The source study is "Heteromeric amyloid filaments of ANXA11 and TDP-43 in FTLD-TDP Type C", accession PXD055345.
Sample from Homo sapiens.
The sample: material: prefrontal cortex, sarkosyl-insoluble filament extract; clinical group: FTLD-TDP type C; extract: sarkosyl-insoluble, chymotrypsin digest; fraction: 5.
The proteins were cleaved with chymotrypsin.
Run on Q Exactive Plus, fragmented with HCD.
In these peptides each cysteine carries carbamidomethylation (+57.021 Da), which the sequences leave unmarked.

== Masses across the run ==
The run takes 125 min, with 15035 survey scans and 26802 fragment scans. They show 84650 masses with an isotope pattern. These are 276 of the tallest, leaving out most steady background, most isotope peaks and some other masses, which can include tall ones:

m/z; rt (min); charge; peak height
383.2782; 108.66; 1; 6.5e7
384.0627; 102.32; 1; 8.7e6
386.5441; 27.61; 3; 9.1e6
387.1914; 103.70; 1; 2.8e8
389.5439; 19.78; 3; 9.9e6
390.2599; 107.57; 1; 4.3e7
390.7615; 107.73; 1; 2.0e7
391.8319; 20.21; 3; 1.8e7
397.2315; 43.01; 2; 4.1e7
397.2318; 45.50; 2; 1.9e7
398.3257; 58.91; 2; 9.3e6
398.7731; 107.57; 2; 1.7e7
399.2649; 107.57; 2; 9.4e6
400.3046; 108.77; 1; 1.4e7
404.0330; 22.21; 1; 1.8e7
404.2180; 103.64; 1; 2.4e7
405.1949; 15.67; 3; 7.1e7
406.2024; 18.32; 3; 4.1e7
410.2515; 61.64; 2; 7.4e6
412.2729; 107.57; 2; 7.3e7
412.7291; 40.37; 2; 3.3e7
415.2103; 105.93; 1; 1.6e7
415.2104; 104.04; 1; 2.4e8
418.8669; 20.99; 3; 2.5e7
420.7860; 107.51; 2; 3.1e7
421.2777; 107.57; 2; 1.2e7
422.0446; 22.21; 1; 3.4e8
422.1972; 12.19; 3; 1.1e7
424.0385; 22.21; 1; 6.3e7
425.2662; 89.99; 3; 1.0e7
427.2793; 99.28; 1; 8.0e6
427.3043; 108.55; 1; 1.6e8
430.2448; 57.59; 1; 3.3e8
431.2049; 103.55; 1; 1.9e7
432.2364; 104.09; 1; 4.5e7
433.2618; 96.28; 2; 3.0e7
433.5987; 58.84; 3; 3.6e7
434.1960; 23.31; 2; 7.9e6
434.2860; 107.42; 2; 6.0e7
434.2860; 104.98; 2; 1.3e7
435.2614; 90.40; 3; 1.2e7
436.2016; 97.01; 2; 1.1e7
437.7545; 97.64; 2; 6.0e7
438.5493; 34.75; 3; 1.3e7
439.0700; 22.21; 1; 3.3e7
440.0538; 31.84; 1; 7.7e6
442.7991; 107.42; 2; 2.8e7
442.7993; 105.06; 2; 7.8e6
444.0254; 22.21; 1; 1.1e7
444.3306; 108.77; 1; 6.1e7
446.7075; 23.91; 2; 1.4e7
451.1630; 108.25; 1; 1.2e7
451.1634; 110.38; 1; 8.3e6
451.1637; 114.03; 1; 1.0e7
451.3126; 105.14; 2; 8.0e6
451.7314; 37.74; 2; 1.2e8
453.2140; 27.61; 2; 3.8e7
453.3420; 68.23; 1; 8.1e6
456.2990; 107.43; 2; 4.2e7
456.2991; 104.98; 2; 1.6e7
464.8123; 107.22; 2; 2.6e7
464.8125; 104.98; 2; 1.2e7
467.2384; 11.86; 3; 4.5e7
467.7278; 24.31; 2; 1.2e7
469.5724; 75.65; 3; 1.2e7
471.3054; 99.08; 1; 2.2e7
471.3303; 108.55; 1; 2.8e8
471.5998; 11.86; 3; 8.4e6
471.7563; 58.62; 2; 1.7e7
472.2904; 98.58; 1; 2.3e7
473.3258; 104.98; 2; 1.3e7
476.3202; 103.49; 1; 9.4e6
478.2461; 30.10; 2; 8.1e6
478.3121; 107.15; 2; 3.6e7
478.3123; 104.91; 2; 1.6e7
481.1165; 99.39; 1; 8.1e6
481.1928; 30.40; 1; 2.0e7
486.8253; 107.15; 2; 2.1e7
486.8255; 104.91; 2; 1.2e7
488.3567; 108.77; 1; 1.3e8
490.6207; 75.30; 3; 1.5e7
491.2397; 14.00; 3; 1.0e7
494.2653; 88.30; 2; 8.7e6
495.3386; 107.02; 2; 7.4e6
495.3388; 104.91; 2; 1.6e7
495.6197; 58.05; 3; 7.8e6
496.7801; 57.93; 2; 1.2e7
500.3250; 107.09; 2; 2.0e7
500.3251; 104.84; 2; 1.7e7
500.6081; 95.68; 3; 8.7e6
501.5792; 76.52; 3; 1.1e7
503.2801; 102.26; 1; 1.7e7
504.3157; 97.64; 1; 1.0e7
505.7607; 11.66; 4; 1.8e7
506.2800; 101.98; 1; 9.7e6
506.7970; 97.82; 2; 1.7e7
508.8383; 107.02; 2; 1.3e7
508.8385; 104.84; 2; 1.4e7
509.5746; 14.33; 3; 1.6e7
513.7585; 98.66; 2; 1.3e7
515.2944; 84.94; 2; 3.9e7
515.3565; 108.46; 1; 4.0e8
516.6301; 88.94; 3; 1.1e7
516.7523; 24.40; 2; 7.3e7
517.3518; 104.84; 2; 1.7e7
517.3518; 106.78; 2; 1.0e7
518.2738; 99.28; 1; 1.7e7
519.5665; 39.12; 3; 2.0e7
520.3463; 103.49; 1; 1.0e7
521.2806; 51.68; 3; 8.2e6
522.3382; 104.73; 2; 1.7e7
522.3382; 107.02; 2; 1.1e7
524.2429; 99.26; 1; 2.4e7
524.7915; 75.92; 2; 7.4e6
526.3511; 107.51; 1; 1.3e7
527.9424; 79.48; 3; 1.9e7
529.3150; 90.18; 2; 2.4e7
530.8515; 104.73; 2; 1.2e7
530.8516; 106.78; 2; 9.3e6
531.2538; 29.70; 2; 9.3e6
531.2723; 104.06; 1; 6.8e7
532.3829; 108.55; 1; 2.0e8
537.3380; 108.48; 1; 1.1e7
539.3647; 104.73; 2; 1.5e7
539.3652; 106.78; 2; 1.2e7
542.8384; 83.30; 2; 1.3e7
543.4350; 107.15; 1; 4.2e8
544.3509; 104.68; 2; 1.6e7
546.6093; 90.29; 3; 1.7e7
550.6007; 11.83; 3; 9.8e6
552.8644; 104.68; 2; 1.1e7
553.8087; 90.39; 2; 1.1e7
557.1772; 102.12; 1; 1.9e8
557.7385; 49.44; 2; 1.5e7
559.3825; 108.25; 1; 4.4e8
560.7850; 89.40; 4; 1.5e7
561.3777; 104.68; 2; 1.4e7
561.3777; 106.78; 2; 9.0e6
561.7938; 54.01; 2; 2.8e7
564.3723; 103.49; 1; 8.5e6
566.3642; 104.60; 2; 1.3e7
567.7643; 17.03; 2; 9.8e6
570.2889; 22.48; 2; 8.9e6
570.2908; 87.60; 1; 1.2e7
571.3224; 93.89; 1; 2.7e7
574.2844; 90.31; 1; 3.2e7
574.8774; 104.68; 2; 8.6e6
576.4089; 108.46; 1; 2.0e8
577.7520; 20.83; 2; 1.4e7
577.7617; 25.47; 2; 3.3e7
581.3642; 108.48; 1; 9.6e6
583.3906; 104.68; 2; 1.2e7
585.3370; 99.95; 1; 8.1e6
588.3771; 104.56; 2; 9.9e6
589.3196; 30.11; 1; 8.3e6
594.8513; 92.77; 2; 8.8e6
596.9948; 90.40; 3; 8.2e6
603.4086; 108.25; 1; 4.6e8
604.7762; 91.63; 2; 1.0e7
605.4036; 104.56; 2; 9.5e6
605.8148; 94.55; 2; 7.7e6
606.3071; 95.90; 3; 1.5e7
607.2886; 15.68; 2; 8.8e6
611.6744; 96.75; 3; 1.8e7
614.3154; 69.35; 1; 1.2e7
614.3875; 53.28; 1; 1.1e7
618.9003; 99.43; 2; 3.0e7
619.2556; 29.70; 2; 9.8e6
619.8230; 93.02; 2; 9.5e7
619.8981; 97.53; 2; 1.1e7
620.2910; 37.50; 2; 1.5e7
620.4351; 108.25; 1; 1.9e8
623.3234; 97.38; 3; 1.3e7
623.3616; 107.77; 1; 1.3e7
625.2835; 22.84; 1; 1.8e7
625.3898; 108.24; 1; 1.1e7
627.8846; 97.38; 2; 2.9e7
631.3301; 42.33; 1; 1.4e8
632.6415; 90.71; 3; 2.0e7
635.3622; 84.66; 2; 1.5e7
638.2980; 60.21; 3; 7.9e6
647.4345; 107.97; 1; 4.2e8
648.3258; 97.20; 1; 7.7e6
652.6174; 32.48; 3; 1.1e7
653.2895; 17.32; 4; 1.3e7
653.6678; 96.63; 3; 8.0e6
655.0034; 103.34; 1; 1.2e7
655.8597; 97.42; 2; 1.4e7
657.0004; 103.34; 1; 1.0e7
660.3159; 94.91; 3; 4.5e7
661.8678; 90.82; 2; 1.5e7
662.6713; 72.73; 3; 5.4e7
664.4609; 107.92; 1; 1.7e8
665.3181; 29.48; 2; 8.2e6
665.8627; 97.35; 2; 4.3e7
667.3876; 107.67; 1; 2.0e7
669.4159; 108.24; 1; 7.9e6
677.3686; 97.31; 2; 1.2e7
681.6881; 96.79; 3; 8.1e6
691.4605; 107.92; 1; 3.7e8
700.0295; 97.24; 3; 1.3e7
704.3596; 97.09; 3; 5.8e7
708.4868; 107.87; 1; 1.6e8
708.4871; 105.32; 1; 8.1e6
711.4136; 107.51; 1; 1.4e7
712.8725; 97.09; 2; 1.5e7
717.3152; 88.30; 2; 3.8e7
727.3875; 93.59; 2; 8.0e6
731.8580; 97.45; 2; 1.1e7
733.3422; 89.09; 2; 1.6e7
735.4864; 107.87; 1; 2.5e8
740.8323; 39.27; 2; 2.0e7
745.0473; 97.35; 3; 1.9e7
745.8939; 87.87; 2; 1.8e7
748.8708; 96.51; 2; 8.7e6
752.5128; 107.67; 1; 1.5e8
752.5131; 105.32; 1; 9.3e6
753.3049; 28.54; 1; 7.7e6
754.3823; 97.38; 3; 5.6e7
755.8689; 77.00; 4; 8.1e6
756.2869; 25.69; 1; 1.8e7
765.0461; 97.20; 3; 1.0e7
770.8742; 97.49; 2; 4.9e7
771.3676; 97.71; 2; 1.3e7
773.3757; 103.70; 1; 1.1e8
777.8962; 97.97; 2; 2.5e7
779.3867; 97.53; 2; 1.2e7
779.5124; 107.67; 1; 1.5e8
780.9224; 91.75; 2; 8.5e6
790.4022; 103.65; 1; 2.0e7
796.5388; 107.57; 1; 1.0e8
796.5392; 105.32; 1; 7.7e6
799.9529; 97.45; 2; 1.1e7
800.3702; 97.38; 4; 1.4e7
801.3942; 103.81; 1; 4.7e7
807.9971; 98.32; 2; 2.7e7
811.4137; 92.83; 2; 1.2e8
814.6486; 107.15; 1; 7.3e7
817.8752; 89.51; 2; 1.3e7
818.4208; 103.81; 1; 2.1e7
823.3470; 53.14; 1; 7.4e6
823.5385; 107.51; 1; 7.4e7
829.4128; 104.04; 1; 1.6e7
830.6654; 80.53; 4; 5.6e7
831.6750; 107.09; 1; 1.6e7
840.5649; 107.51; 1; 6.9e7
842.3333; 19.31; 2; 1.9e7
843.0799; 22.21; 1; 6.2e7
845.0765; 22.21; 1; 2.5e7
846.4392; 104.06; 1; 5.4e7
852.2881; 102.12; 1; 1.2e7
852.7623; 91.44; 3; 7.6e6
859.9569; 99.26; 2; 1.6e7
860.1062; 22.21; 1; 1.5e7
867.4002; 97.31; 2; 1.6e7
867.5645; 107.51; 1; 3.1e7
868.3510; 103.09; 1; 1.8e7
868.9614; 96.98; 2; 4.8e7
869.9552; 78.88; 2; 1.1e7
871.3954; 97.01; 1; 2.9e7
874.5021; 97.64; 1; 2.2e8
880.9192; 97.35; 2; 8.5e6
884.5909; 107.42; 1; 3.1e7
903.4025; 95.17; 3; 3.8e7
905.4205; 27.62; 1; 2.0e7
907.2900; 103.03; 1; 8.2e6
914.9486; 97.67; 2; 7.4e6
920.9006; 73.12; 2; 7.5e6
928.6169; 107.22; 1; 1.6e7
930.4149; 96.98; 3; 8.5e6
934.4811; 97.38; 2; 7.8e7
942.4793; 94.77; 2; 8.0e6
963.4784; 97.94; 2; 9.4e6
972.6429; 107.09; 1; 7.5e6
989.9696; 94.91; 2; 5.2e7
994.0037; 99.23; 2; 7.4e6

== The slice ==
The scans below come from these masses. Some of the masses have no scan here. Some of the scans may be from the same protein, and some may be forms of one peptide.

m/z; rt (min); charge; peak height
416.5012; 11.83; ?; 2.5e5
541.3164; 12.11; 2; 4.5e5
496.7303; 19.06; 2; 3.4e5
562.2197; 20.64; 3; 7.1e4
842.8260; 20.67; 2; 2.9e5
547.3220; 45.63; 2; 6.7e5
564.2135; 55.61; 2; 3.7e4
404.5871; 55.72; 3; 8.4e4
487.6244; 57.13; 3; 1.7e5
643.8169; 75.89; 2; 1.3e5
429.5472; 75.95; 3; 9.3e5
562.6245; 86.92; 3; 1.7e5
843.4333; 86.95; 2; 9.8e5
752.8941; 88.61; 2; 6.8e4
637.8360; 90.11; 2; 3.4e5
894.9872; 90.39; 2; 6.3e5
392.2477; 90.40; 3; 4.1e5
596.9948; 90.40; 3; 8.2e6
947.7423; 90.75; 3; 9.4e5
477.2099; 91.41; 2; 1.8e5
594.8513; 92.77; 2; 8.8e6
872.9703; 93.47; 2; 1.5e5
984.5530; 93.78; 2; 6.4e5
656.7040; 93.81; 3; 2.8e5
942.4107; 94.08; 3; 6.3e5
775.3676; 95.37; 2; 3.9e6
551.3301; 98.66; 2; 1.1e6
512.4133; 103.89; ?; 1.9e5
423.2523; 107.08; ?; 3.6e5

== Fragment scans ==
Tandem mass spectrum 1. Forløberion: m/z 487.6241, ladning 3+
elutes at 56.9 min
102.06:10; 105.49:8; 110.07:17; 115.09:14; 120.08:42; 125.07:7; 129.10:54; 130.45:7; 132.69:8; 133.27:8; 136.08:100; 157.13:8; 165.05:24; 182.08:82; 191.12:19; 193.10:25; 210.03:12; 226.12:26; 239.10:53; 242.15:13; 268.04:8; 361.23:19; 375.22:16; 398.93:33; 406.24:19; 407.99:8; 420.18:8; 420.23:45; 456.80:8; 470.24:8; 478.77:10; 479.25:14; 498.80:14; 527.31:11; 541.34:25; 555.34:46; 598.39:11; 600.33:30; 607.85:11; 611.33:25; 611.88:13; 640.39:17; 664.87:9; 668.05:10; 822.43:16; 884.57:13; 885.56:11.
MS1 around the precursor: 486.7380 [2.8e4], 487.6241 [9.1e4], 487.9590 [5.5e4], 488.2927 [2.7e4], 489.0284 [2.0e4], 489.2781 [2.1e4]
Ion assignments: {"182.08": "y1 +Y", "239.10": "y2 +G", "226.12": "b2 +PQ", "498.80": "b9++", "555.34": "b10++ +I", "611.88": "b11++ +L", "640.39": "b12++ +G", "136.08": "Y immonium"}
Potential peptides:
1) PQSKSRKIAILGY (90%)
Protein: GTP-binding protein Rheb (RHEB, Q15382)

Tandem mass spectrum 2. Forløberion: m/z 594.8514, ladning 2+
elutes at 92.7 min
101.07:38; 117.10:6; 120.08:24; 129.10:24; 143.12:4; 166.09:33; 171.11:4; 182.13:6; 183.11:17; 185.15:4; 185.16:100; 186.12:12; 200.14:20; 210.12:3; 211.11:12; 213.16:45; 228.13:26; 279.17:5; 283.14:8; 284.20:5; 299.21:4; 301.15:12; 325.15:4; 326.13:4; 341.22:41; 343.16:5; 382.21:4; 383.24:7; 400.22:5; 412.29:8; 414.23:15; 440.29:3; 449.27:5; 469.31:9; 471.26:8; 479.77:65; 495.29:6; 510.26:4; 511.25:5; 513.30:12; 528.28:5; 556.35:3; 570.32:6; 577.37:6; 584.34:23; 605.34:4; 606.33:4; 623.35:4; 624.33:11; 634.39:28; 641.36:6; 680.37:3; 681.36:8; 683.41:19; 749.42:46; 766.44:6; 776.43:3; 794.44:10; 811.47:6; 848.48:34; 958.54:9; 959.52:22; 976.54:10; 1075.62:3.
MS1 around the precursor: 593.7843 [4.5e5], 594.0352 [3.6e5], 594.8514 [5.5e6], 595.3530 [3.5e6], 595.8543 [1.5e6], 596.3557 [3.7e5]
Ion assignments: {"166.09": "y1 +F", "279.17": "y2 +L", "449.27": "y4 +IG", "577.37": "y5 +K", "634.39": "y6 +G", "749.42": "y7 +D", "848.48": "y8 +V", "976.54": "y9 +Q", "1075.62": "y10 +V", "213.16": "b2 +IV", "341.22": "b3 +Q", "440.29": "b4 +V", "958.54": "y9-H2O", "959.52": "y9-NH3", "479.77": "y9-H2O++", "185.16": "a2", "412.29": "a4", "143.12": "int(IG-CO)", "171.11": "int(IG)", "186.12": "int(GK)", "200.14": "int(VQ-CO)", "228.13": "int(VQ)", "284.20": "int(IGL)", "299.21": "int(GKI)", "301.15": "int(DGK)", "343.16": "int(QVD)", "400.22": "int(VDGK)", "414.23": "int(DGKI)", "101.07": "Q immonium", "120.08": "F immonium"}
Potential peptides:
1) IVQVDGKIGLF (99%)
Protein: Mitochondrial carrier homolog 1 (MTCH1, Q9NZJ7)

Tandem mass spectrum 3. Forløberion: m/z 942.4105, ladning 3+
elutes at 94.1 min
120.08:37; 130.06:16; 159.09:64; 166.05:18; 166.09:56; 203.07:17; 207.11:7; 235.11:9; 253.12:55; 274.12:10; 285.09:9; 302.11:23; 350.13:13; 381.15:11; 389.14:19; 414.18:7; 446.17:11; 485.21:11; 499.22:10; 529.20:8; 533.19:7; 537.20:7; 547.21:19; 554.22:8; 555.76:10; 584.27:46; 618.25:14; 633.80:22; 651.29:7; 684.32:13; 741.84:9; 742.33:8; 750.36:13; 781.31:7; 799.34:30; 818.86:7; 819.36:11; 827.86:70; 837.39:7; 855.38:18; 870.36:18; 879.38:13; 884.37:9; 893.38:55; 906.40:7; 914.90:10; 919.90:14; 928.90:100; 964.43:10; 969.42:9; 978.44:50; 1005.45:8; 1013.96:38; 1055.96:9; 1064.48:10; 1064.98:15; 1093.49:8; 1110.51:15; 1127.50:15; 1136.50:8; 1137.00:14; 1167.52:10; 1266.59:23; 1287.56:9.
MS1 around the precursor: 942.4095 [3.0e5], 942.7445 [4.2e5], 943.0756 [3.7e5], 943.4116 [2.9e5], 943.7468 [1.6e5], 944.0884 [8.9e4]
Ion assignments: {"166.09": "y1 +F", "253.12": "y2 +S", "554.22": "y4 +WD", "870.36": "y8", "969.42": "y9 +V", "381.15": "b4", "651.29": "b6 +NR", "750.36": "b7 +V", "837.39": "b8 +S", "499.22": "b9++ +C", "1110.51": "b10 +L", "555.76": "b10++", "1167.52": "b11 +G", "584.27": "b11++", "1266.59": "b12 +V", "633.80": "b12++", "684.32": "b13++ +T", "741.84": "b14++ +D", "827.86": "b16++ +DG", "893.38": "b17++ +M", "928.90": "b18++ +A", "978.44": "b19++ +V", "1013.96": "b20++ +A", "1064.48": "b21++ +T", "1136.50": "b23++ +GS", "235.11": "y2-H2O", "350.13": "y3-H2O", "781.31": "y7-H2O", "1093.49": "b10-NH3", "818.86": "b16-H2O++", "819.36": "b16-NH3++", "884.37": "b17-H2O++", "919.90": "b18-H2O++", "1005.45": "b20-NH3++", "1055.96": "b21-NH3++", "1127.50": "b23-H2O++", "203.07": "int(DS)", "274.12": "int(CL)", "302.11": "int(WD)", "389.14": "int(SWD)", "446.17": "int(GSWD)", "120.08": "F immonium", "159.09": "W immonium", "1064.98": "b21++ isotope", "1137.00": "b23++ isotope"}
Potential peptides:
1) AGHDNRVSCLGVTDDGMAVATGSWDSF (99%)
Protein: Guanine nucleotide-binding protein G(I)/G(S)/G(T) subunit beta-1 (GNB1, P62873) (or a close relative)

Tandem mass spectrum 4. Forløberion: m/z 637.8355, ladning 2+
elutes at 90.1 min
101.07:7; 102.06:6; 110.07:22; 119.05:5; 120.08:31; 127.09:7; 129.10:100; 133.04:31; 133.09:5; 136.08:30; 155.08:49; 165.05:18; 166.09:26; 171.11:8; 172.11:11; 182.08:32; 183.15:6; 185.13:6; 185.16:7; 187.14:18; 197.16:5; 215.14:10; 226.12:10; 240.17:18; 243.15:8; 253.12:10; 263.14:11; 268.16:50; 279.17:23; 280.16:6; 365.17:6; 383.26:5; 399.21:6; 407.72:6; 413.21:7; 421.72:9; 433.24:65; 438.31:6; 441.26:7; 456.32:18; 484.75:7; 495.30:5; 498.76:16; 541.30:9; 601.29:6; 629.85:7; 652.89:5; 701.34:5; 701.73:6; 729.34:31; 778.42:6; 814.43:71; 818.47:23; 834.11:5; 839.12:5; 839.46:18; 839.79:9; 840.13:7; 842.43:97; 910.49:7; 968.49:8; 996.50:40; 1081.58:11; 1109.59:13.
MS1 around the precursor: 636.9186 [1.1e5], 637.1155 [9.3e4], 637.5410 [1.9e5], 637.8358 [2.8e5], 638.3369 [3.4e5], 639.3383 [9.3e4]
Ion assignments: {"166.09": "y1 +F", "279.17": "y2 +L", "433.24": "y4 +PG", "441.26": "b4", "601.29": "b5 +C", "729.34": "b6 +Q", "365.17": "b6++", "842.43": "b7 +L", "421.72": "b7++", "996.50": "b9 +PG", "498.76": "b9++", "1109.59": "b10 +L", "413.21": "b7-NH3++", "814.43": "a7", "1081.58": "a10", "268.16": "int(LPG)", "101.07": "Q immonium", "120.08": "F immonium", "133.04": "C(cam) immonium"}
Potential peptides:
1) GRQVCQLPGLF (99%)
Protein: Mitochondrial carrier homolog 2 (MTCH2, Q9Y6C9)

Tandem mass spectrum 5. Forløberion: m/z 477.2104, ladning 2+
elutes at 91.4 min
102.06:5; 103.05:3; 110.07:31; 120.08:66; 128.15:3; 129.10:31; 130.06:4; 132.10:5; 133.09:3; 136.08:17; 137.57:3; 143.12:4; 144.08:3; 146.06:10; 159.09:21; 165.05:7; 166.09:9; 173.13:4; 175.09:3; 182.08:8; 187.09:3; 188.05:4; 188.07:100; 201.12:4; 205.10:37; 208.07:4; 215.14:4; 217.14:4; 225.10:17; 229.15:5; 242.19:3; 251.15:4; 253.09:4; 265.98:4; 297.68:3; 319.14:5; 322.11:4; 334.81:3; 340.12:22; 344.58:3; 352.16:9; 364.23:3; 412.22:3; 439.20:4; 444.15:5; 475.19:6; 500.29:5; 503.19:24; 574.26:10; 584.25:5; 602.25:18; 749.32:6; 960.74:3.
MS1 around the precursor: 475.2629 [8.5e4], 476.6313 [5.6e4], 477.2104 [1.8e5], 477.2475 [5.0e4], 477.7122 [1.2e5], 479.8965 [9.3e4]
Ion assignments: {"205.10": "y1 +W", "352.16": "y2 +F", "225.10": "b2 +SH", "340.12": "b3 +D", "503.19": "b4 +Y", "602.25": "b5 +V", "749.32": "b6 +F", "187.09": "y1-H2O", "322.11": "b3-H2O", "584.25": "b5-H2O", "475.19": "a4", "574.26": "a5", "253.09": "int(HD)", "110.07": "H immonium", "120.08": "F immonium", "136.08": "Y immonium", "159.09": "W immonium"}
Potential peptides:
1) SHDYVFW (99%)
Protein: Synaptojanin-1 (SYNJ1, O43426) (or a close relative)

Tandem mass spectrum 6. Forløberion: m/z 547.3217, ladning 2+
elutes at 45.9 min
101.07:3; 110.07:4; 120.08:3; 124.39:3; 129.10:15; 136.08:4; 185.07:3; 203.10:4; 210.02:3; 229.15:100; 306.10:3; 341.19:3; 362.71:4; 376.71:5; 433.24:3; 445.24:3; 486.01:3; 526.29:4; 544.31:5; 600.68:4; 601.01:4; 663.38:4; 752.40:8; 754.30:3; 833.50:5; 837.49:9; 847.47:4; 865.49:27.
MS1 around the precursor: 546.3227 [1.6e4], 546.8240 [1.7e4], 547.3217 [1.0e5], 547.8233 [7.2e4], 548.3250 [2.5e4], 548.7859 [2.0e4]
Ion assignments: {"229.15": "y2 +PL", "203.10": "b2 +TT", "445.24": "b4 +NK", "544.31": "b5 +V", "341.19": "b6++ +H", "752.40": "b7 +A", "376.71": "b7++", "865.49": "b8 +I", "433.24": "b8++", "526.29": "b5-H2O", "847.47": "b8-H2O", "837.49": "a8", "110.07": "H immonium"}
Potential peptides:
1) TTNKVHAIPL (99%)
Protein: Guanine nucleotide-binding protein G(I)/G(S)/G(T) subunit beta-1 (GNB1, P62873) (or a close relative)

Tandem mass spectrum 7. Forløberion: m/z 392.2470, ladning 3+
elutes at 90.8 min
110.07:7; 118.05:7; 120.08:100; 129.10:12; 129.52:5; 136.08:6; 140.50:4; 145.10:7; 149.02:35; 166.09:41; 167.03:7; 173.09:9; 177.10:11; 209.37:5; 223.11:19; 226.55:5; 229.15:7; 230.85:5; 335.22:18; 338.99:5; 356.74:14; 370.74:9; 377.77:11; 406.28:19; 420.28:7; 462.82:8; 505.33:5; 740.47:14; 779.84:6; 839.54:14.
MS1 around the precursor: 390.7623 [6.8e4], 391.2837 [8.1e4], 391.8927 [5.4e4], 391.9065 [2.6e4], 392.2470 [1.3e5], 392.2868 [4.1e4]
Ion assignments: {"166.09": "y1 +F", "223.11": "y2 +G", "173.09": "b2 +AT", "740.47": "b7", "370.74": "b7++", "839.54": "b8 +V", "420.28": "b8++", "505.33": "b10++ +IG", "145.10": "a2", "120.08": "F immonium"}
Potential peptides:
1) ATKGRLIVIGF (99%)
Protein: Prostaglandin reductase 3 (PTGR3, Q8N4Q0)

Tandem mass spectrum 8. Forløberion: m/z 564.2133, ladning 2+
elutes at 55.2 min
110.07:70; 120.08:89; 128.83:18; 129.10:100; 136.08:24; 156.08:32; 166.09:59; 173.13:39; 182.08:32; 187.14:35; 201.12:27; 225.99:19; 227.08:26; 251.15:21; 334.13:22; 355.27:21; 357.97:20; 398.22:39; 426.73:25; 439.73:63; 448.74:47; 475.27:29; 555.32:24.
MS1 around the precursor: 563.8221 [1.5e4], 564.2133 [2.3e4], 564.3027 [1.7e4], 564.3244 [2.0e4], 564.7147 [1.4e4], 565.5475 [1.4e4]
Ion assignments: -
Potential peptides: unknown

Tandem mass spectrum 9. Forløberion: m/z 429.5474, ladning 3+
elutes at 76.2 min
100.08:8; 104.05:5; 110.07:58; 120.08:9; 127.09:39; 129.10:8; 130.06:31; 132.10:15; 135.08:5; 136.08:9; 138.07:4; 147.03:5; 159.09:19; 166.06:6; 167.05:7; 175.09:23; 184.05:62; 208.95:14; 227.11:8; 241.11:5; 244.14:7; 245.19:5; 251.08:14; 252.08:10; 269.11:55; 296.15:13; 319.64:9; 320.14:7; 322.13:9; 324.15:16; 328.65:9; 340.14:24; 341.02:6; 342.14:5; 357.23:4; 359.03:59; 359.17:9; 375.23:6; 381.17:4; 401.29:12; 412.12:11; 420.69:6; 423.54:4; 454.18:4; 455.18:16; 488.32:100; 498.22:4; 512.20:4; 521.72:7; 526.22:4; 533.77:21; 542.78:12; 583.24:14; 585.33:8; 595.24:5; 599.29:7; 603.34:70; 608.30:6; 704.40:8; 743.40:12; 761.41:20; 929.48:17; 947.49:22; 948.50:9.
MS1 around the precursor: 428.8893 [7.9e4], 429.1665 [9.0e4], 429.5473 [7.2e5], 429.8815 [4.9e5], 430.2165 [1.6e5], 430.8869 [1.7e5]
Ion assignments: {"132.10": "y1 +L", "245.19": "y2 +L", "401.29": "y3 +R", "488.32": "y4 +S", "603.34": "y5 +D", "704.40": "y6 +T", "761.41": "y7 +G", "947.49": "y8 +W", "542.78": "y9++ +H", "608.30": "y10++ +M", "340.14": "b3 +AMH", "526.22": "b4 +W", "583.24": "b5 +G", "521.72": "b9++", "585.33": "y5-H2O", "743.40": "y7-H2O", "929.48": "y8-H2O", "533.77": "y9-H2O++", "599.29": "y10-H2O++", "322.13": "b3-H2O", "175.09": "a2", "498.22": "a4", "423.54": "precursor-H2O+++", "241.11": "int(MH-CO)", "244.14": "int(SR)", "269.11": "int(MH)", "296.15": "int(HW-CO)", "324.15": "int(HW)", "357.23": "int(SRL)", "359.17": "int(DSR)", "381.17": "int(HWG)", "455.18": "int(MHW)", "512.20": "int(MHWG)", "104.05": "M immonium", "110.07": "H immonium", "159.09": "W immonium"}
Potential peptides:
1) AMHWGTDSRLL (99%)
Protein: Guanine nucleotide-binding protein G(I)/G(S)/G(T) subunit beta-1 (GNB1, P62873) (or a close relative)

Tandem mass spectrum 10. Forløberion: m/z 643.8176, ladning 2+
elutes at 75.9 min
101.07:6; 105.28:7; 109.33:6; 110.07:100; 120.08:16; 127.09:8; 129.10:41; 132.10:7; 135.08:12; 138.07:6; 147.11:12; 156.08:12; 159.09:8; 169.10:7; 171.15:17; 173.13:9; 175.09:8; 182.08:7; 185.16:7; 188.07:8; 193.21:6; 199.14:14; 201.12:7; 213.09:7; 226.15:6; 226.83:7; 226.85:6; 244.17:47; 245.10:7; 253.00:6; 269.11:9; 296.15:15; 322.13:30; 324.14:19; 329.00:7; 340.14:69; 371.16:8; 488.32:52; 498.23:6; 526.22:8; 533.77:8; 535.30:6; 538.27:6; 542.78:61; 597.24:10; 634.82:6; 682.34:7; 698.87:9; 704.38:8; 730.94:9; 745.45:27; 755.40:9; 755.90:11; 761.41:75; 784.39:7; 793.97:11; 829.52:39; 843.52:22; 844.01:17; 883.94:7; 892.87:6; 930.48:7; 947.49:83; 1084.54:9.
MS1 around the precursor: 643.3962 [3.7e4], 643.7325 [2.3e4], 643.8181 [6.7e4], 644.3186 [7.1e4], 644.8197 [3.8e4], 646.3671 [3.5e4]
Same neutral mass as scan 9, in a different charge state and at about the same time. Recurring here: that scan's b3, b4, y1, y4, y6, y7, y8 and y9++.
Ion assignments: {"132.10": "y1 +L", "488.32": "y4 +SRL", "704.38": "y6 +TD", "761.41": "y7 +G", "947.49": "y8 +W", "1084.54": "y9 +H", "542.78": "y9++", "340.14": "b3 +AMH", "526.22": "b4 +W", "930.48": "y8-NH3", "533.77": "y9-H2O++", "322.13": "b3-H2O", "175.09": "a2", "498.23": "a4", "634.82": "precursor-H2O++", "269.11": "int(MH)", "296.15": "int(HW-CO)", "324.14": "int(HW)", "110.07": "H immonium", "159.09": "W immonium"}
Potential peptides:
1) AMHWGTDSRLL (99%)
Protein: Guanine nucleotide-binding protein G(I)/G(S)/G(T) subunit beta-1 (GNB1, P62873) (or a close relative)

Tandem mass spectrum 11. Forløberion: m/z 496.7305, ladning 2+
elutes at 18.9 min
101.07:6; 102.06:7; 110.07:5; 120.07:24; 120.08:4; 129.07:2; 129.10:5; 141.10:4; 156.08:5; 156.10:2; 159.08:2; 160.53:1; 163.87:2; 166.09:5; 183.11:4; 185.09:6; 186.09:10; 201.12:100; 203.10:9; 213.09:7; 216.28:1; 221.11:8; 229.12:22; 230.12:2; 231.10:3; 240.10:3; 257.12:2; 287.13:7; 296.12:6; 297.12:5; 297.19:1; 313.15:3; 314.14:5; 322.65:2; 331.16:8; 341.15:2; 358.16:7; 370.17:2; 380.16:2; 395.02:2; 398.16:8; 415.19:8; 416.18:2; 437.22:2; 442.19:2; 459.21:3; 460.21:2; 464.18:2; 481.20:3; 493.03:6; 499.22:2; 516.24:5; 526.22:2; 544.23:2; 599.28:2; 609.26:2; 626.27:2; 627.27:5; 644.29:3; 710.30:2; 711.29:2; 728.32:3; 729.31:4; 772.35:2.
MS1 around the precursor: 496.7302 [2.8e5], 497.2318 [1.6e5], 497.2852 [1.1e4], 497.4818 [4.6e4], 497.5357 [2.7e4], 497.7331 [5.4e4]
Ion assignments: {"120.07": "y1 +T", "221.11": "y2 +T", "229.12": "b2 +DI", "358.16": "b3 +E", "459.21": "b4 +T", "516.24": "b5 +G", "644.29": "b6 +Q", "772.35": "b7 +Q", "102.06": "y1-H2O", "203.10": "y2-H2O", "331.16": "y3-H2O", "460.21": "y4-NH3", "626.27": "b6-H2O", "627.27": "b6-NH3", "201.12": "a2", "159.08": "int(TG)", "186.09": "int(GQ)", "213.09": "int(ET-H2O)", "230.12": "int(QT)", "231.10": "int(ET)", "257.12": "int(QQ)", "287.13": "int(TGQ)", "415.19": "int(TGQQ)", "416.18": "int(ETGQ)", "101.07": "Q immonium"}
Potential peptides:
1) DIETGQQTT (99%)
Protein: Guanine nucleotide-binding protein G(I)/G(S)/G(T) subunit beta-1 (GNB1, P62873)

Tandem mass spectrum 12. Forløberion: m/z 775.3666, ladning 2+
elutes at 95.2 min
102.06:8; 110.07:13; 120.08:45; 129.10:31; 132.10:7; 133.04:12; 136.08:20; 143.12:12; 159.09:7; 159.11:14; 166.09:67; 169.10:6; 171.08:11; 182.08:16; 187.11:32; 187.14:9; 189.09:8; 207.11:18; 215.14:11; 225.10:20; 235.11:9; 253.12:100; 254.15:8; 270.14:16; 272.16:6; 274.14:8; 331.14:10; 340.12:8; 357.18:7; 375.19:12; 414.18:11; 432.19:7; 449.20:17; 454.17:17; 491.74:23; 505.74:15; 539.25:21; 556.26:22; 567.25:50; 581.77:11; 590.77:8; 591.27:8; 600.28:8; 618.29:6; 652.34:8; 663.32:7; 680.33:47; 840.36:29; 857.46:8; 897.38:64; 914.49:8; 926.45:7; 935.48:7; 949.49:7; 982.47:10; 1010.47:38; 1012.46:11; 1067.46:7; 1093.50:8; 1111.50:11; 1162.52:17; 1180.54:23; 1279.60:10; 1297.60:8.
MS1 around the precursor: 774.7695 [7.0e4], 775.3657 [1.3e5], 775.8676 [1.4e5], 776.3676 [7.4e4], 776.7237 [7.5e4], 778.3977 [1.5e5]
Ion assignments: {"166.09": "y1 +F", "253.12": "y2 +S", "225.10": "b2 +SH", "340.12": "b3 +D", "454.17": "b4 +N", "567.25": "b5 +I", "680.33": "b6 +I", "840.36": "b7 +C", "897.38": "b8 +G", "449.20": "b8++", "1010.47": "b9 +I", "505.74": "b9++", "556.26": "b10++ +T", "1297.60": "b12 +SV", "235.11": "y2-H2O", "1093.50": "b10-H2O", "1180.54": "b11-H2O", "590.77": "b11-H2O++", "591.27": "b11-NH3++", "1279.60": "b12-H2O", "539.25": "a5", "652.34": "a6", "982.47": "a9", "159.11": "int(SV-CO)", "169.10": "int(SV-H2O)", "171.08": "int(TS-H2O)", "187.11": "int(SV)", "187.14": "int(IT-CO)", "189.09": "int(TS)", "215.14": "int(IT)", "254.15": "int(GIT-H2O)", "272.16": "int(GIT)", "274.14": "int(SVS)", "331.14": "int(ICG)", "375.19": "int(TSVS)", "432.19": "int(CGIT)", "110.07": "H immonium", "120.08": "F immonium", "133.04": "C(cam) immonium"}
Potential peptides:
1) SHDNIICGITSVSF (99%)
Protein: Guanine nucleotide-binding protein G(I)/G(S)/G(T) subunit beta-1 (GNB1, P62873)

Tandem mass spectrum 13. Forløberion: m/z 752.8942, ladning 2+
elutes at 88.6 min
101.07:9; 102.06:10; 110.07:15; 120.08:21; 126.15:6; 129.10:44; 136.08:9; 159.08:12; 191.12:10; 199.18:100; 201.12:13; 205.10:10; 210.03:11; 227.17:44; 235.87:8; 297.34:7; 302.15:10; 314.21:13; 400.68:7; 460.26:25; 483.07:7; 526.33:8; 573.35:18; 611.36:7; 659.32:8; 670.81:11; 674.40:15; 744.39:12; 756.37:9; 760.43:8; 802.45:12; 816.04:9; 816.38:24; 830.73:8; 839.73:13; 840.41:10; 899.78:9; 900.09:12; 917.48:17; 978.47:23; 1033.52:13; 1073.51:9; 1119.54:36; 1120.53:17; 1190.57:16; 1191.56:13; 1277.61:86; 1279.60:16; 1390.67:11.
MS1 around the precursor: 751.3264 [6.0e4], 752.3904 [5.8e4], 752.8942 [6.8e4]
Ion assignments: {"205.10": "y1 +W", "460.26": "y3 +RV", "573.35": "y4 +I", "674.40": "y5 +T", "802.45": "y6 +Q", "917.48": "y7 +D", "1119.54": "y9 +SD", "1190.57": "y10 +A", "1277.61": "y11 +S", "1390.67": "y12 +L", "227.17": "b2 +IL", "314.21": "b3 +S", "199.18": "a2", "159.08": "int(SA)", "201.12": "int(LS)", "101.07": "Q immonium"}
Potential peptides:
1) ILSASDDQTIRVW selected as M+1 (99%)
Protein: Coatomer subunit alpha (COPA, P53621)

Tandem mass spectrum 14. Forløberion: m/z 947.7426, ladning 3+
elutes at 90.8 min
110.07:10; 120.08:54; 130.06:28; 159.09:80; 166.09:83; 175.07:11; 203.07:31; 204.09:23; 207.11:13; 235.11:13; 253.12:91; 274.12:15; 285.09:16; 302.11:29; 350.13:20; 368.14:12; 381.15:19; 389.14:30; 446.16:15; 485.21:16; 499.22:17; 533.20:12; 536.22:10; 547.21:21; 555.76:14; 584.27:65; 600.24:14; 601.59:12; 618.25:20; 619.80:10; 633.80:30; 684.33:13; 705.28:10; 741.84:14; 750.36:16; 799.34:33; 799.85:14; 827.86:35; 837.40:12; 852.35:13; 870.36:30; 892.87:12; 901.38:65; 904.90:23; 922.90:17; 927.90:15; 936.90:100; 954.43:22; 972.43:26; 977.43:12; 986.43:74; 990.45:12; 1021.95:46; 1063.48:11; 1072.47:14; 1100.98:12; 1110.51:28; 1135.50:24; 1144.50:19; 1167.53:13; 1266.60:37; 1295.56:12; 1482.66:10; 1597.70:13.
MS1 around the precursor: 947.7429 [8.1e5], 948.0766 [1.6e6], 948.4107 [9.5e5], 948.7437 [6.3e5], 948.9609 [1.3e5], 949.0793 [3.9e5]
Compared with scan 3, this peptide measures about 16.00 Da heavier. Shared peaks include that scan's b12, b12++, b13++, b14++, b16++, y1, y2 and y8. Moved by the same mass, divided by the ion's charge: scan 3's b17++ to 901.38, b18++ to 936.90, b19++ to 986.43, b20++ to 1021.95, b21++ to 1072.47.
Ion assignments: {"166.09": "y1 +F", "253.12": "y2 +S", "368.14": "y3 +D", "870.36": "y8", "381.15": "b4", "750.36": "b7 +NRV", "837.40": "b8 +S", "499.22": "b9++ +C", "1110.51": "b10 +L", "555.76": "b10++", "1167.53": "b11 +G", "584.27": "b11++", "1266.60": "b12 +V", "633.80": "b12++", "684.33": "b13++ +T", "1482.66": "b14 +D", "741.84": "b14++", "1597.70": "b15 +D", "827.86": "b16++ +G", "901.38": "b17++ +M(ox)", "936.90": "b18++ +A", "986.43": "b19++ +V", "1021.95": "b20++ +A", "1072.47": "b21++ +T", "1100.98": "b22++ +G", "1144.50": "b23++ +S", "235.11": "y2-H2O", "350.13": "y3-H2O", "852.35": "y8-H2O", "1295.56": "y13-CH4SO", "892.87": "b17-NH3++", "927.90": "b18-H2O++", "977.43": "b19-H2O++", "1063.48": "b21-H2O++", "1135.50": "b23-H2O++", "175.07": "int(DS-CO)", "203.07": "int(DS)", "274.12": "int(SW)", "302.11": "int(WD)", "389.14": "int(SWD)", "446.16": "int(GSWD)", "110.07": "H immonium", "120.08": "F immonium", "159.09": "W immonium"}
Potential peptides:
1) AGHDNRVSCLGVTDDGM(ox)AVATGSWDSF (99%)
Protein: Guanine nucleotide-binding protein G(I)/G(S)/G(T) subunit beta-1 (GNB1, P62873) (or a close relative)

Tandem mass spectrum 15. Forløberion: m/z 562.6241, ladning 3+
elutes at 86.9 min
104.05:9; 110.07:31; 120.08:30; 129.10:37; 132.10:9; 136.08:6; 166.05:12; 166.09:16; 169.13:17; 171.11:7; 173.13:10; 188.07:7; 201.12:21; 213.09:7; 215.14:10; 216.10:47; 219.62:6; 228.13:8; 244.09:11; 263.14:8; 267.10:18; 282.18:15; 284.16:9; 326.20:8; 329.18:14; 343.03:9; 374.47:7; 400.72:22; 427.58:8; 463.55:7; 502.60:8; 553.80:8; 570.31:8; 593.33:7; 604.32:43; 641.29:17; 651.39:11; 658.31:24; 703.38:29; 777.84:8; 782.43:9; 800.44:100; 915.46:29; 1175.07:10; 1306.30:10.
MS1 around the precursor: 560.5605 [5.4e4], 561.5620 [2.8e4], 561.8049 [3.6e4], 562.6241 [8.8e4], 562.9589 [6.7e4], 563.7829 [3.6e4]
Ion assignments: {"604.32": "y5", "703.38": "y6 +V", "800.44": "y7 +P", "400.72": "y7++", "915.46": "y8 +D", "216.10": "b2 +SQ", "329.18": "b3 +I", "658.31": "b6 +TNN", "641.29": "b6-NH3", "213.09": "int(DP)", "215.14": "int(IT)", "228.13": "int(NI)", "651.39": "int(PVGRIQ)", "104.05": "M immonium"}
Potential peptides:
1) SQITNNIDPVGRIQM (99%)
Protein: Guanine nucleotide-binding protein G(I)/G(S)/G(T) subunit beta-1 (GNB1, P62873)

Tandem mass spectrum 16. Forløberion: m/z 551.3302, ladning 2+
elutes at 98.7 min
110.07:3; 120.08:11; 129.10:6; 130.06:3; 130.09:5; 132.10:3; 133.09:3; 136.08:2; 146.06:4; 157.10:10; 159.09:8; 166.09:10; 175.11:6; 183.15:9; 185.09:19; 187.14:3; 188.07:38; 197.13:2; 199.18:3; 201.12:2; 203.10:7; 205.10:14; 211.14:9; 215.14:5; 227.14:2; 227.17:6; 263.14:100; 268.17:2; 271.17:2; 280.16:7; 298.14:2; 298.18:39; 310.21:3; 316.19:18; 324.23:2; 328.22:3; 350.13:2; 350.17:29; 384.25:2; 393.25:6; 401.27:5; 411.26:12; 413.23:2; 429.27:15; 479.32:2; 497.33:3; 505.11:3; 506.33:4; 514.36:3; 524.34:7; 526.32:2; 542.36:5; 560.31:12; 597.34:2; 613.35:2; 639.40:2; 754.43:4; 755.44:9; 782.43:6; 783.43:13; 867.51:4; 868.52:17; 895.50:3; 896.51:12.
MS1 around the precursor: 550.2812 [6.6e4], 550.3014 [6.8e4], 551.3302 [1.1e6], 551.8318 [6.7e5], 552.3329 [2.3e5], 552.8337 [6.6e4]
Ion assignments: {"166.09": "y1 +F", "263.14": "y2 +P", "350.17": "y3 +S", "560.31": "y5 +PI", "203.10": "b2 +TT", "316.19": "b3 +L", "429.27": "b4 +L", "639.40": "b6 +LP", "185.09": "b2-H2O", "298.18": "b3-H2O", "411.26": "b4-H2O", "524.34": "b5-H2O", "175.11": "a2", "401.27": "a4", "183.15": "int(LP-CO)", "187.14": "int(TL-CO)", "197.13": "int(TL-H2O)", "199.18": "int(LL-CO)", "201.12": "int(IS)", "211.14": "int(LP)", "215.14": "int(TL)", "227.17": "int(LL)", "310.21": "int(TLL-H2O)", "324.23": "int(LLP)", "328.22": "int(TLL)", "120.08": "F immonium"}
Potential peptides:
1) TTLLLPISPF (99%)
Protein: NADH-ubiquinone oxidoreductase chain 2 (MT-ND2, P03891)

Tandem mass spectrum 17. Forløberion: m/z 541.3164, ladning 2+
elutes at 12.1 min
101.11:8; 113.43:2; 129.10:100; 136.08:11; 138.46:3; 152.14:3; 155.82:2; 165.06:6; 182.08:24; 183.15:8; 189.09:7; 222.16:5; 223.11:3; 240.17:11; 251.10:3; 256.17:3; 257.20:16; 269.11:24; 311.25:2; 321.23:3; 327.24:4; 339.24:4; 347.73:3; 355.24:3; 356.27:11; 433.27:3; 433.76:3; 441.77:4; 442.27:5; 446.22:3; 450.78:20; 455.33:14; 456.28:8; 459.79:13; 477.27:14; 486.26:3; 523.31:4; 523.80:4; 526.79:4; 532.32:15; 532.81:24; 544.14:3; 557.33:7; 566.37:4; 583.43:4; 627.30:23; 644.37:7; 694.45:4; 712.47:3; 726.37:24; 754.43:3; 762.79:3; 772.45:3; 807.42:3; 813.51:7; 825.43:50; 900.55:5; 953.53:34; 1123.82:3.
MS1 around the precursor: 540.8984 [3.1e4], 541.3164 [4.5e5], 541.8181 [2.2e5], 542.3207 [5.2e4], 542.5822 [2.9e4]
Ion assignments: {"182.08": "y1 +Y", "269.11": "y2 +S", "627.30": "y5 +KET", "726.37": "y6 +V", "825.43": "y7 +V", "953.53": "y8 +K", "477.27": "y8++", "257.20": "b2 +KK", "356.27": "b3 +V", "455.33": "b4 +V", "583.43": "b5 +K", "712.47": "b6 +E", "813.51": "b7 +T", "900.55": "b8 +S", "450.78": "b8++", "251.10": "y2-H2O", "807.42": "y7-H2O", "240.17": "b2-NH3", "339.24": "b3-NH3", "694.45": "b6-H2O", "347.73": "b6-H2O++", "441.77": "b8-H2O++", "442.27": "b8-NH3++", "101.11": "a1", "532.32": "precursor-H2O++", "532.81": "precursor-NH3++", "189.09": "int(TS)", "327.24": "int(KVV)", "446.22": "int(KETS)", "456.28": "int(VVKE)", "136.08": "Y immonium"}
Potential peptides:
1) KKVVKETSY (99%)
Protein: Mitochondrial carrier homolog 1 (MTCH1, Q9NZJ7)

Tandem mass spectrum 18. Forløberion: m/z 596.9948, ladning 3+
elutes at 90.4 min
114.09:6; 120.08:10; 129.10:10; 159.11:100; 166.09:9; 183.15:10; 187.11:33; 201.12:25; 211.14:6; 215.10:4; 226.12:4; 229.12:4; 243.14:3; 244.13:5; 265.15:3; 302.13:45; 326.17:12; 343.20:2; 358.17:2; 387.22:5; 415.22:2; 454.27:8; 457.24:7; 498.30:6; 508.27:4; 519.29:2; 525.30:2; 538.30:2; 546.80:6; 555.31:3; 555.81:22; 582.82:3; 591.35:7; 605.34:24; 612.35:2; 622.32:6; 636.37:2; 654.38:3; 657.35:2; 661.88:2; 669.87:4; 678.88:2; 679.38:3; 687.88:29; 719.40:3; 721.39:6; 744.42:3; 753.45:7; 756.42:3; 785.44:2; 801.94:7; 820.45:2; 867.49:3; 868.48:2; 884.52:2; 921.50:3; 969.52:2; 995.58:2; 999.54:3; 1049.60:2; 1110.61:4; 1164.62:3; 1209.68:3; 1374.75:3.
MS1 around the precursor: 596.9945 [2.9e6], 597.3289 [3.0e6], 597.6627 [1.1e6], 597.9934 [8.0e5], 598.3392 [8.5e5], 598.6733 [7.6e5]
Ion assignments: {"166.09": "y1 +F", "265.15": "y2 +V", "508.27": "y4 +KD", "622.32": "y5 +N", "721.39": "y6 +V", "820.45": "y7 +V", "921.50": "y8 +T", "1049.60": "y9 +K", "525.30": "y9++", "1164.62": "y10 +D", "1374.75": "y12 +PL", "687.88": "y12++", "744.42": "y13++ +I", "801.94": "y14++ +D", "187.11": "b2 +SV", "302.13": "b3 +D", "415.22": "b4 +I", "868.48": "b8", "969.52": "b9 +T", "678.88": "y12-H2O++", "159.11": "a2", "387.22": "a4", "183.15": "int(IP-CO)", "201.12": "int(TV)", "211.14": "int(IP)", "215.10": "int(VD)", "229.12": "int(DI)", "243.14": "int(NK)", "244.13": "int(DK)", "326.17": "int(DIP)", "343.20": "int(KDV)", "358.17": "int(NKD)", "454.27": "int(PLDK)", "457.24": "int(VNKD)", "555.31": "int(PLDKT)", "654.38": "int(PLDKTV)", "120.08": "F immonium"}
Potential peptides:
1) SVDIPLDKTVVNKDVF (99%)
Protein: Large ribosomal subunit protein eL27 (RPL27, P61353)

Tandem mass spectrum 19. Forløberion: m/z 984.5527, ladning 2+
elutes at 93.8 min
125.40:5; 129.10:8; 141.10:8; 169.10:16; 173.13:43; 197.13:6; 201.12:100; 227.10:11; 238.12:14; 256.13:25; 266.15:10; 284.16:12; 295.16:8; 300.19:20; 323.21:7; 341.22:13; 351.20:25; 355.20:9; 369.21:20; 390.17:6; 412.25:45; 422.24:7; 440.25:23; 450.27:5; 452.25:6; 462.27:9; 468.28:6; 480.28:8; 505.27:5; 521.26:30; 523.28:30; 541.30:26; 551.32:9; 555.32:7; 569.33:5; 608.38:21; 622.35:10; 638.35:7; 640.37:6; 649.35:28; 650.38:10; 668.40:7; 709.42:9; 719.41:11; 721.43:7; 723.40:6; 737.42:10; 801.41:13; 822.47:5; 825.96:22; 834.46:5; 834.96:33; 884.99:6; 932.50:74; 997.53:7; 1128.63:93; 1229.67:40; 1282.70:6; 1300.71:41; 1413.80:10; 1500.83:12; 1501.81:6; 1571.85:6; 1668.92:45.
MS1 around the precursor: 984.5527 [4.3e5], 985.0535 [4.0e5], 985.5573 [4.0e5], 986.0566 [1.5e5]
Ion assignments: {"295.16": "y2 +YL", "521.26": "y4 +PE", "649.35": "y5 +K", "932.50": "y8 +PSV", "1128.63": "y10 +PV", "1229.67": "y11 +T", "1300.71": "y12 +A", "1413.80": "y13 +I", "1500.83": "y14 +S", "1571.85": "y15 +A", "1668.92": "y16 +P", "834.96": "y16++", "201.12": "b2 +TV", "300.19": "b3 +V", "468.28": "b5 +PA", "555.32": "b6 +S", "668.40": "b7 +I", "1282.70": "y12-H2O", "825.96": "y16-H2O++", "450.27": "b5-H2O", "650.38": "b7-H2O", "721.43": "b8-H2O", "822.47": "b9-H2O", "173.13": "a2", "141.10": "int(PA-CO)", "169.10": "int(PA)", "197.13": "int(VP)", "227.10": "int(PE)", "238.12": "int(PAS-H2O)", "256.13": "int(PAS)", "266.15": "int(VPS-H2O)", "284.16": "int(VPS)", "355.20": "int(KPE)", "369.21": "int(PASI)", "390.17": "int(PEY)", "412.25": "int(PSVK)", "440.25": "int(PASIA)", "480.28": "int(PVPSV)", "541.30": "int(PASIAT)", "608.38": "int(PVPSVK)", "638.35": "int(PSVKPE)"}
Potential peptides:
1) TVVPASIATPVPSVKPEYL (99%)
Protein: Prostaglandin reductase 3 (PTGR3, Q8N4Q0)

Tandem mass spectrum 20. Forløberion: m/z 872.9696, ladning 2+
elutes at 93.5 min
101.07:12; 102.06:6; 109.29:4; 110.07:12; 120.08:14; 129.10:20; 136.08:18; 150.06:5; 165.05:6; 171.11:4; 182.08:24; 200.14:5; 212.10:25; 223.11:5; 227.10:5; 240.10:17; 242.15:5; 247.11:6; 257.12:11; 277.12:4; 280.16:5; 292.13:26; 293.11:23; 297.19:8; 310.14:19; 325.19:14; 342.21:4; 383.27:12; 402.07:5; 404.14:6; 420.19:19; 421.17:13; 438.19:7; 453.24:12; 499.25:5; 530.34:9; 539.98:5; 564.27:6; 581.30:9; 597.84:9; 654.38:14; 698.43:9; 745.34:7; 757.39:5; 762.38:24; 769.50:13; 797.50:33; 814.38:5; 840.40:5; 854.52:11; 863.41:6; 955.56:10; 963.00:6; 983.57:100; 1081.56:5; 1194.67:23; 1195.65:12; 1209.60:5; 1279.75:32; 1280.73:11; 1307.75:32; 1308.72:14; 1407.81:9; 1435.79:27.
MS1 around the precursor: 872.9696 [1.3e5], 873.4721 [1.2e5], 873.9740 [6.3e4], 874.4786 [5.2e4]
Ion assignments: {"182.08": "y1 +Y", "310.14": "y2 +Q", "438.19": "y3 +Q", "762.38": "y6 +PNI", "383.27": "b3 +LLR", "530.34": "b4 +F", "698.43": "b6 +PA", "797.50": "b7 +V", "854.52": "b8 +G", "983.57": "b9 +E", "1194.67": "b11 +PN", "597.84": "b11++", "1307.75": "b12 +I", "654.38": "b12++", "1435.79": "b13 +Q", "292.13": "y2-H2O", "293.11": "y2-NH3", "420.19": "y3-H2O", "421.17": "y3-NH3", "745.34": "y6-NH3", "955.56": "a9", "1279.75": "a12", "1407.81": "a13", "171.11": "int(AV)", "212.10": "int(PN)", "227.10": "int(EP)", "242.15": "int(IQ)", "257.12": "int(QQ)", "325.19": "int(PNI)", "453.24": "int(PNIQ)", "581.30": "int(PNIQQ)", "101.07": "Q immonium", "102.06": "E immonium", "120.08": "F immonium", "136.08": "Y immonium"}
Potential peptides:
1) LLRFPAVGEPNIQQY (99%)
Protein: UDP-N-acetylglucosamine--peptide N-acetylglucosaminyltransferase 110 kDa subunit (OGT, O15294)

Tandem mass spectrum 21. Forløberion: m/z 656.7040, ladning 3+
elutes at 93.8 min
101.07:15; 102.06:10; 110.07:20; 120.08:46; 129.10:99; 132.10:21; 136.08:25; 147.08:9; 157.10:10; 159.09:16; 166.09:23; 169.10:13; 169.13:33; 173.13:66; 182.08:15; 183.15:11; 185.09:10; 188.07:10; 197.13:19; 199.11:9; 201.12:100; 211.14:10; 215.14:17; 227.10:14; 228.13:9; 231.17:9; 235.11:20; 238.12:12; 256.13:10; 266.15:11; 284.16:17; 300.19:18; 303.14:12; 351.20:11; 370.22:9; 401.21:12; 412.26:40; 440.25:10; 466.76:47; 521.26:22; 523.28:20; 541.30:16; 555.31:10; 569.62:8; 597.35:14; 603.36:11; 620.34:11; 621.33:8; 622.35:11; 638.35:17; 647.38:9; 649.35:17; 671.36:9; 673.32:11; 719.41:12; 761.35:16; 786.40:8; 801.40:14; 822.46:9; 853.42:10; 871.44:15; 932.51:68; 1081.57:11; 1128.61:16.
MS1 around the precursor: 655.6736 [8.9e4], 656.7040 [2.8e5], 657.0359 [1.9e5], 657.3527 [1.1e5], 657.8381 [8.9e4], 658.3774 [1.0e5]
The same neutral mass as scan 19, in a different charge state and at about the same time. Shared peaks include scan 19's b2, b3, b6, y4, y5 and y8.
Ion assignments: {"132.10": "y1 +L", "521.26": "y4 +PEY", "649.35": "y5 +K", "932.51": "y8 +PSV", "466.76": "y8++", "201.12": "b2 +TV", "300.19": "b3 +V", "555.31": "b6 +PAS", "822.46": "b9-H2O", "173.13": "a2", "238.12": "int(PAS-H2O)", "256.13": "int(PAS)", "266.15": "int(VPS-H2O)", "284.16": "int(VPS)", "412.26": "int(PSVK)", "440.25": "int(PASIA)", "541.30": "int(PASIAT)", "638.35": "int(PSVKPE)", "102.06": "E immonium", "136.08": "Y immonium"}
Potential peptides:
1) TVVPASIATPVPSVKPEYL (90%)
Protein: Prostaglandin reductase 3 (PTGR3, Q8N4Q0)

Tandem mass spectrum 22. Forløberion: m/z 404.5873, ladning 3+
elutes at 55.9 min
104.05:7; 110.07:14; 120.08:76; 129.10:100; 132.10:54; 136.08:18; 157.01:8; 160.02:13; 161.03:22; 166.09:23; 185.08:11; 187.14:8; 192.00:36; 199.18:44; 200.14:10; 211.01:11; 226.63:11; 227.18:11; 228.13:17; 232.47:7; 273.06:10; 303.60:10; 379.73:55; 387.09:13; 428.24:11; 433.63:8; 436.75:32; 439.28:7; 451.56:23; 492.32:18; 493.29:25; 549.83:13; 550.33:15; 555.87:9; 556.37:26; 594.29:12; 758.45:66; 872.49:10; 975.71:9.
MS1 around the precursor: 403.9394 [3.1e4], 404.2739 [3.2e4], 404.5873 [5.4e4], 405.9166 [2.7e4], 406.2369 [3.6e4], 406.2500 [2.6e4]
Ion assignments: {"132.10": "y1 +L", "758.45": "y7", "379.73": "y7++", "872.49": "y8 +N", "436.75": "y8++", "493.29": "y9++ +L", "549.83": "y10++ +I", "227.18": "b2 +LI", "428.24": "y8-NH3++", "199.18": "a2", "550.33": "y10++ isotope"}
Potential peptides:
1) LILNPSKRGTL (99%)
Protein: Serine/threonine-protein kinase MARK2 (MARK2, Q7KZI7)

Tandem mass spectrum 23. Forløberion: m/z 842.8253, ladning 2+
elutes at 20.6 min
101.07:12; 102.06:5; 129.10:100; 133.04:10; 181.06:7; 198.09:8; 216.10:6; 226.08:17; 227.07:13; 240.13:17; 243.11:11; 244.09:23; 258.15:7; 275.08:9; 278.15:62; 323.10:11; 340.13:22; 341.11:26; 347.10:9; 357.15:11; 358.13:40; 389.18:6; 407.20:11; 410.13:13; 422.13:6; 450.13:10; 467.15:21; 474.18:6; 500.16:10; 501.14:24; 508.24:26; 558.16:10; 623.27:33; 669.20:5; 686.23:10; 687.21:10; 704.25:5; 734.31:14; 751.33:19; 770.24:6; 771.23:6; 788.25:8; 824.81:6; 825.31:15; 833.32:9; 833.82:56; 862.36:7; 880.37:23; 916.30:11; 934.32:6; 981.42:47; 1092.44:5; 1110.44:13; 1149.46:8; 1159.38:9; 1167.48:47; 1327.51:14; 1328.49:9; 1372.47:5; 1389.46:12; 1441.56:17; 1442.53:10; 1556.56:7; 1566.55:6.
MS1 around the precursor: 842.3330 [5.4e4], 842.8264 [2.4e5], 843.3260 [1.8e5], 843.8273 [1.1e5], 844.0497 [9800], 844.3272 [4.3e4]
Ion assignments: {"278.15": "y2 +KM", "407.20": "y3 +E", "508.24": "y4 +T", "623.27": "y5 +D", "751.33": "y6 +Q", "880.37": "y7 +E", "981.42": "y8 +T", "1167.48": "y10 +GE", "1327.51": "y11 +C", "1441.56": "y12 +N", "243.11": "b2 +QN", "357.15": "b3 +N", "389.18": "y3-H2O", "734.31": "y6-NH3", "862.36": "y7-H2O", "1092.44": "y9-H2O", "1149.46": "y10-H2O", "226.08": "b2-NH3", "340.13": "b3-NH3", "500.16": "b4-NH3", "101.07": "a1", "833.32": "precursor-H2O++", "833.82": "precursor-NH3++", "216.10": "int(QD-CO)", "240.13": "int(EK-H2O)", "244.09": "int(QD)", "258.15": "int(EK)", "275.08": "int(NC)", "347.10": "int(CGE)", "474.18": "int(TEQD)", "102.06": "E immonium", "133.04": "C(cam) immonium"}
Potential peptides:
1) QNNCGETEQDTEKM selected as M+1 (90%)
Protein: Endonuclease domain-containing 1 protein (ENDOD1, O94919)

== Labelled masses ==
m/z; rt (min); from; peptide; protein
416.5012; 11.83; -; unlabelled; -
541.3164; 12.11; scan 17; KKVVKETSY; MTCH1
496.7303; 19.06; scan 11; DIETGQQTT; GNB1
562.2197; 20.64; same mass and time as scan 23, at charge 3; QNNCGETEQDTEKM selected as M+1; ENDOD1
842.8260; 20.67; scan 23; QNNCGETEQDTEKM selected as M+1; ENDOD1
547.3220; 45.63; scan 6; TTNKVHAIPL; GNB1 (or a close relative)
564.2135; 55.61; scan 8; unlabelled; -
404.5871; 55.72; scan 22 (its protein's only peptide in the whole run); LILNPSKRGTL; MARK2 (rests on one peptide)
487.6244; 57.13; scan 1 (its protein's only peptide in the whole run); PQSKSRKIAILGY; RHEB (rests on one peptide)
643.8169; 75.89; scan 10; AMHWGTDSRLL; GNB1 (or a close relative)
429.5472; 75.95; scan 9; AMHWGTDSRLL; GNB1 (or a close relative)
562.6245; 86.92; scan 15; SQITNNIDPVGRIQM; GNB1
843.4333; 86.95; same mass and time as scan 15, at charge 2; SQITNNIDPVGRIQM; GNB1
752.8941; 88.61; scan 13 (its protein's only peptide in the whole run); ILSASDDQTIRVW selected as M+1; COPA (rests on one peptide)
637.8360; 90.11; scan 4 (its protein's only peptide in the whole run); GRQVCQLPGLF; MTCH2 (rests on one peptide)
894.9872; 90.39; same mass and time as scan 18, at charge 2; SVDIPLDKTVVNKDVF; RPL27
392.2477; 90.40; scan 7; ATKGRLIVIGF; PTGR3
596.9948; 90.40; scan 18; SVDIPLDKTVVNKDVF; RPL27
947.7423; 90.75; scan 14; AGHDNRVSCLGVTDDGM(ox)AVATGSWDSF; GNB1 (or a close relative)
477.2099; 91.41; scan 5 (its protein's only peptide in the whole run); SHDYVFW; SYNJ1 (or a close relative) (rests on one peptide)
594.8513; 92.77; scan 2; IVQVDGKIGLF; MTCH1
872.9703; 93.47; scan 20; LLRFPAVGEPNIQQY; OGT
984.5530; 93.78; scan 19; TVVPASIATPVPSVKPEYL; PTGR3
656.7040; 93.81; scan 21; TVVPASIATPVPSVKPEYL; PTGR3
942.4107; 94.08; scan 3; AGHDNRVSCLGVTDDGMAVATGSWDSF; GNB1 (or a close relative)
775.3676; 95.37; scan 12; SHDNIICGITSVSF; GNB1
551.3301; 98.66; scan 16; TTLLLPISPF; MT-ND2
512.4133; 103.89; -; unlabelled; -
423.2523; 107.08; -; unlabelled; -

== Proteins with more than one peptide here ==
- Scans 2 and 17: 2 peptides of Mitochondrial carrier homolog 1 (MTCH1, Q9NZJ7). These scans cover residues 139-149 and 192-200 of its 389 residues.
- Scans 3, 6, 9, 10, 11, 12, 14 and 15: 6 peptides of Guanine nucleotide-binding protein G(I)/G(S)/G(T) subunit beta-1 (GNB1, P62873). These scans cover residues 31-45, 60-70, 86-95, 170-178, 265-278 and 309-335 of its 340 residues. 3 of the peptides could also come from a close relative.
- Scans 7, 19 and 21: 2 peptides of Prostaglandin reductase 3 (PTGR3, Q8N4Q0). These scans cover residues 133-151 and 261-271 of its 377 residues.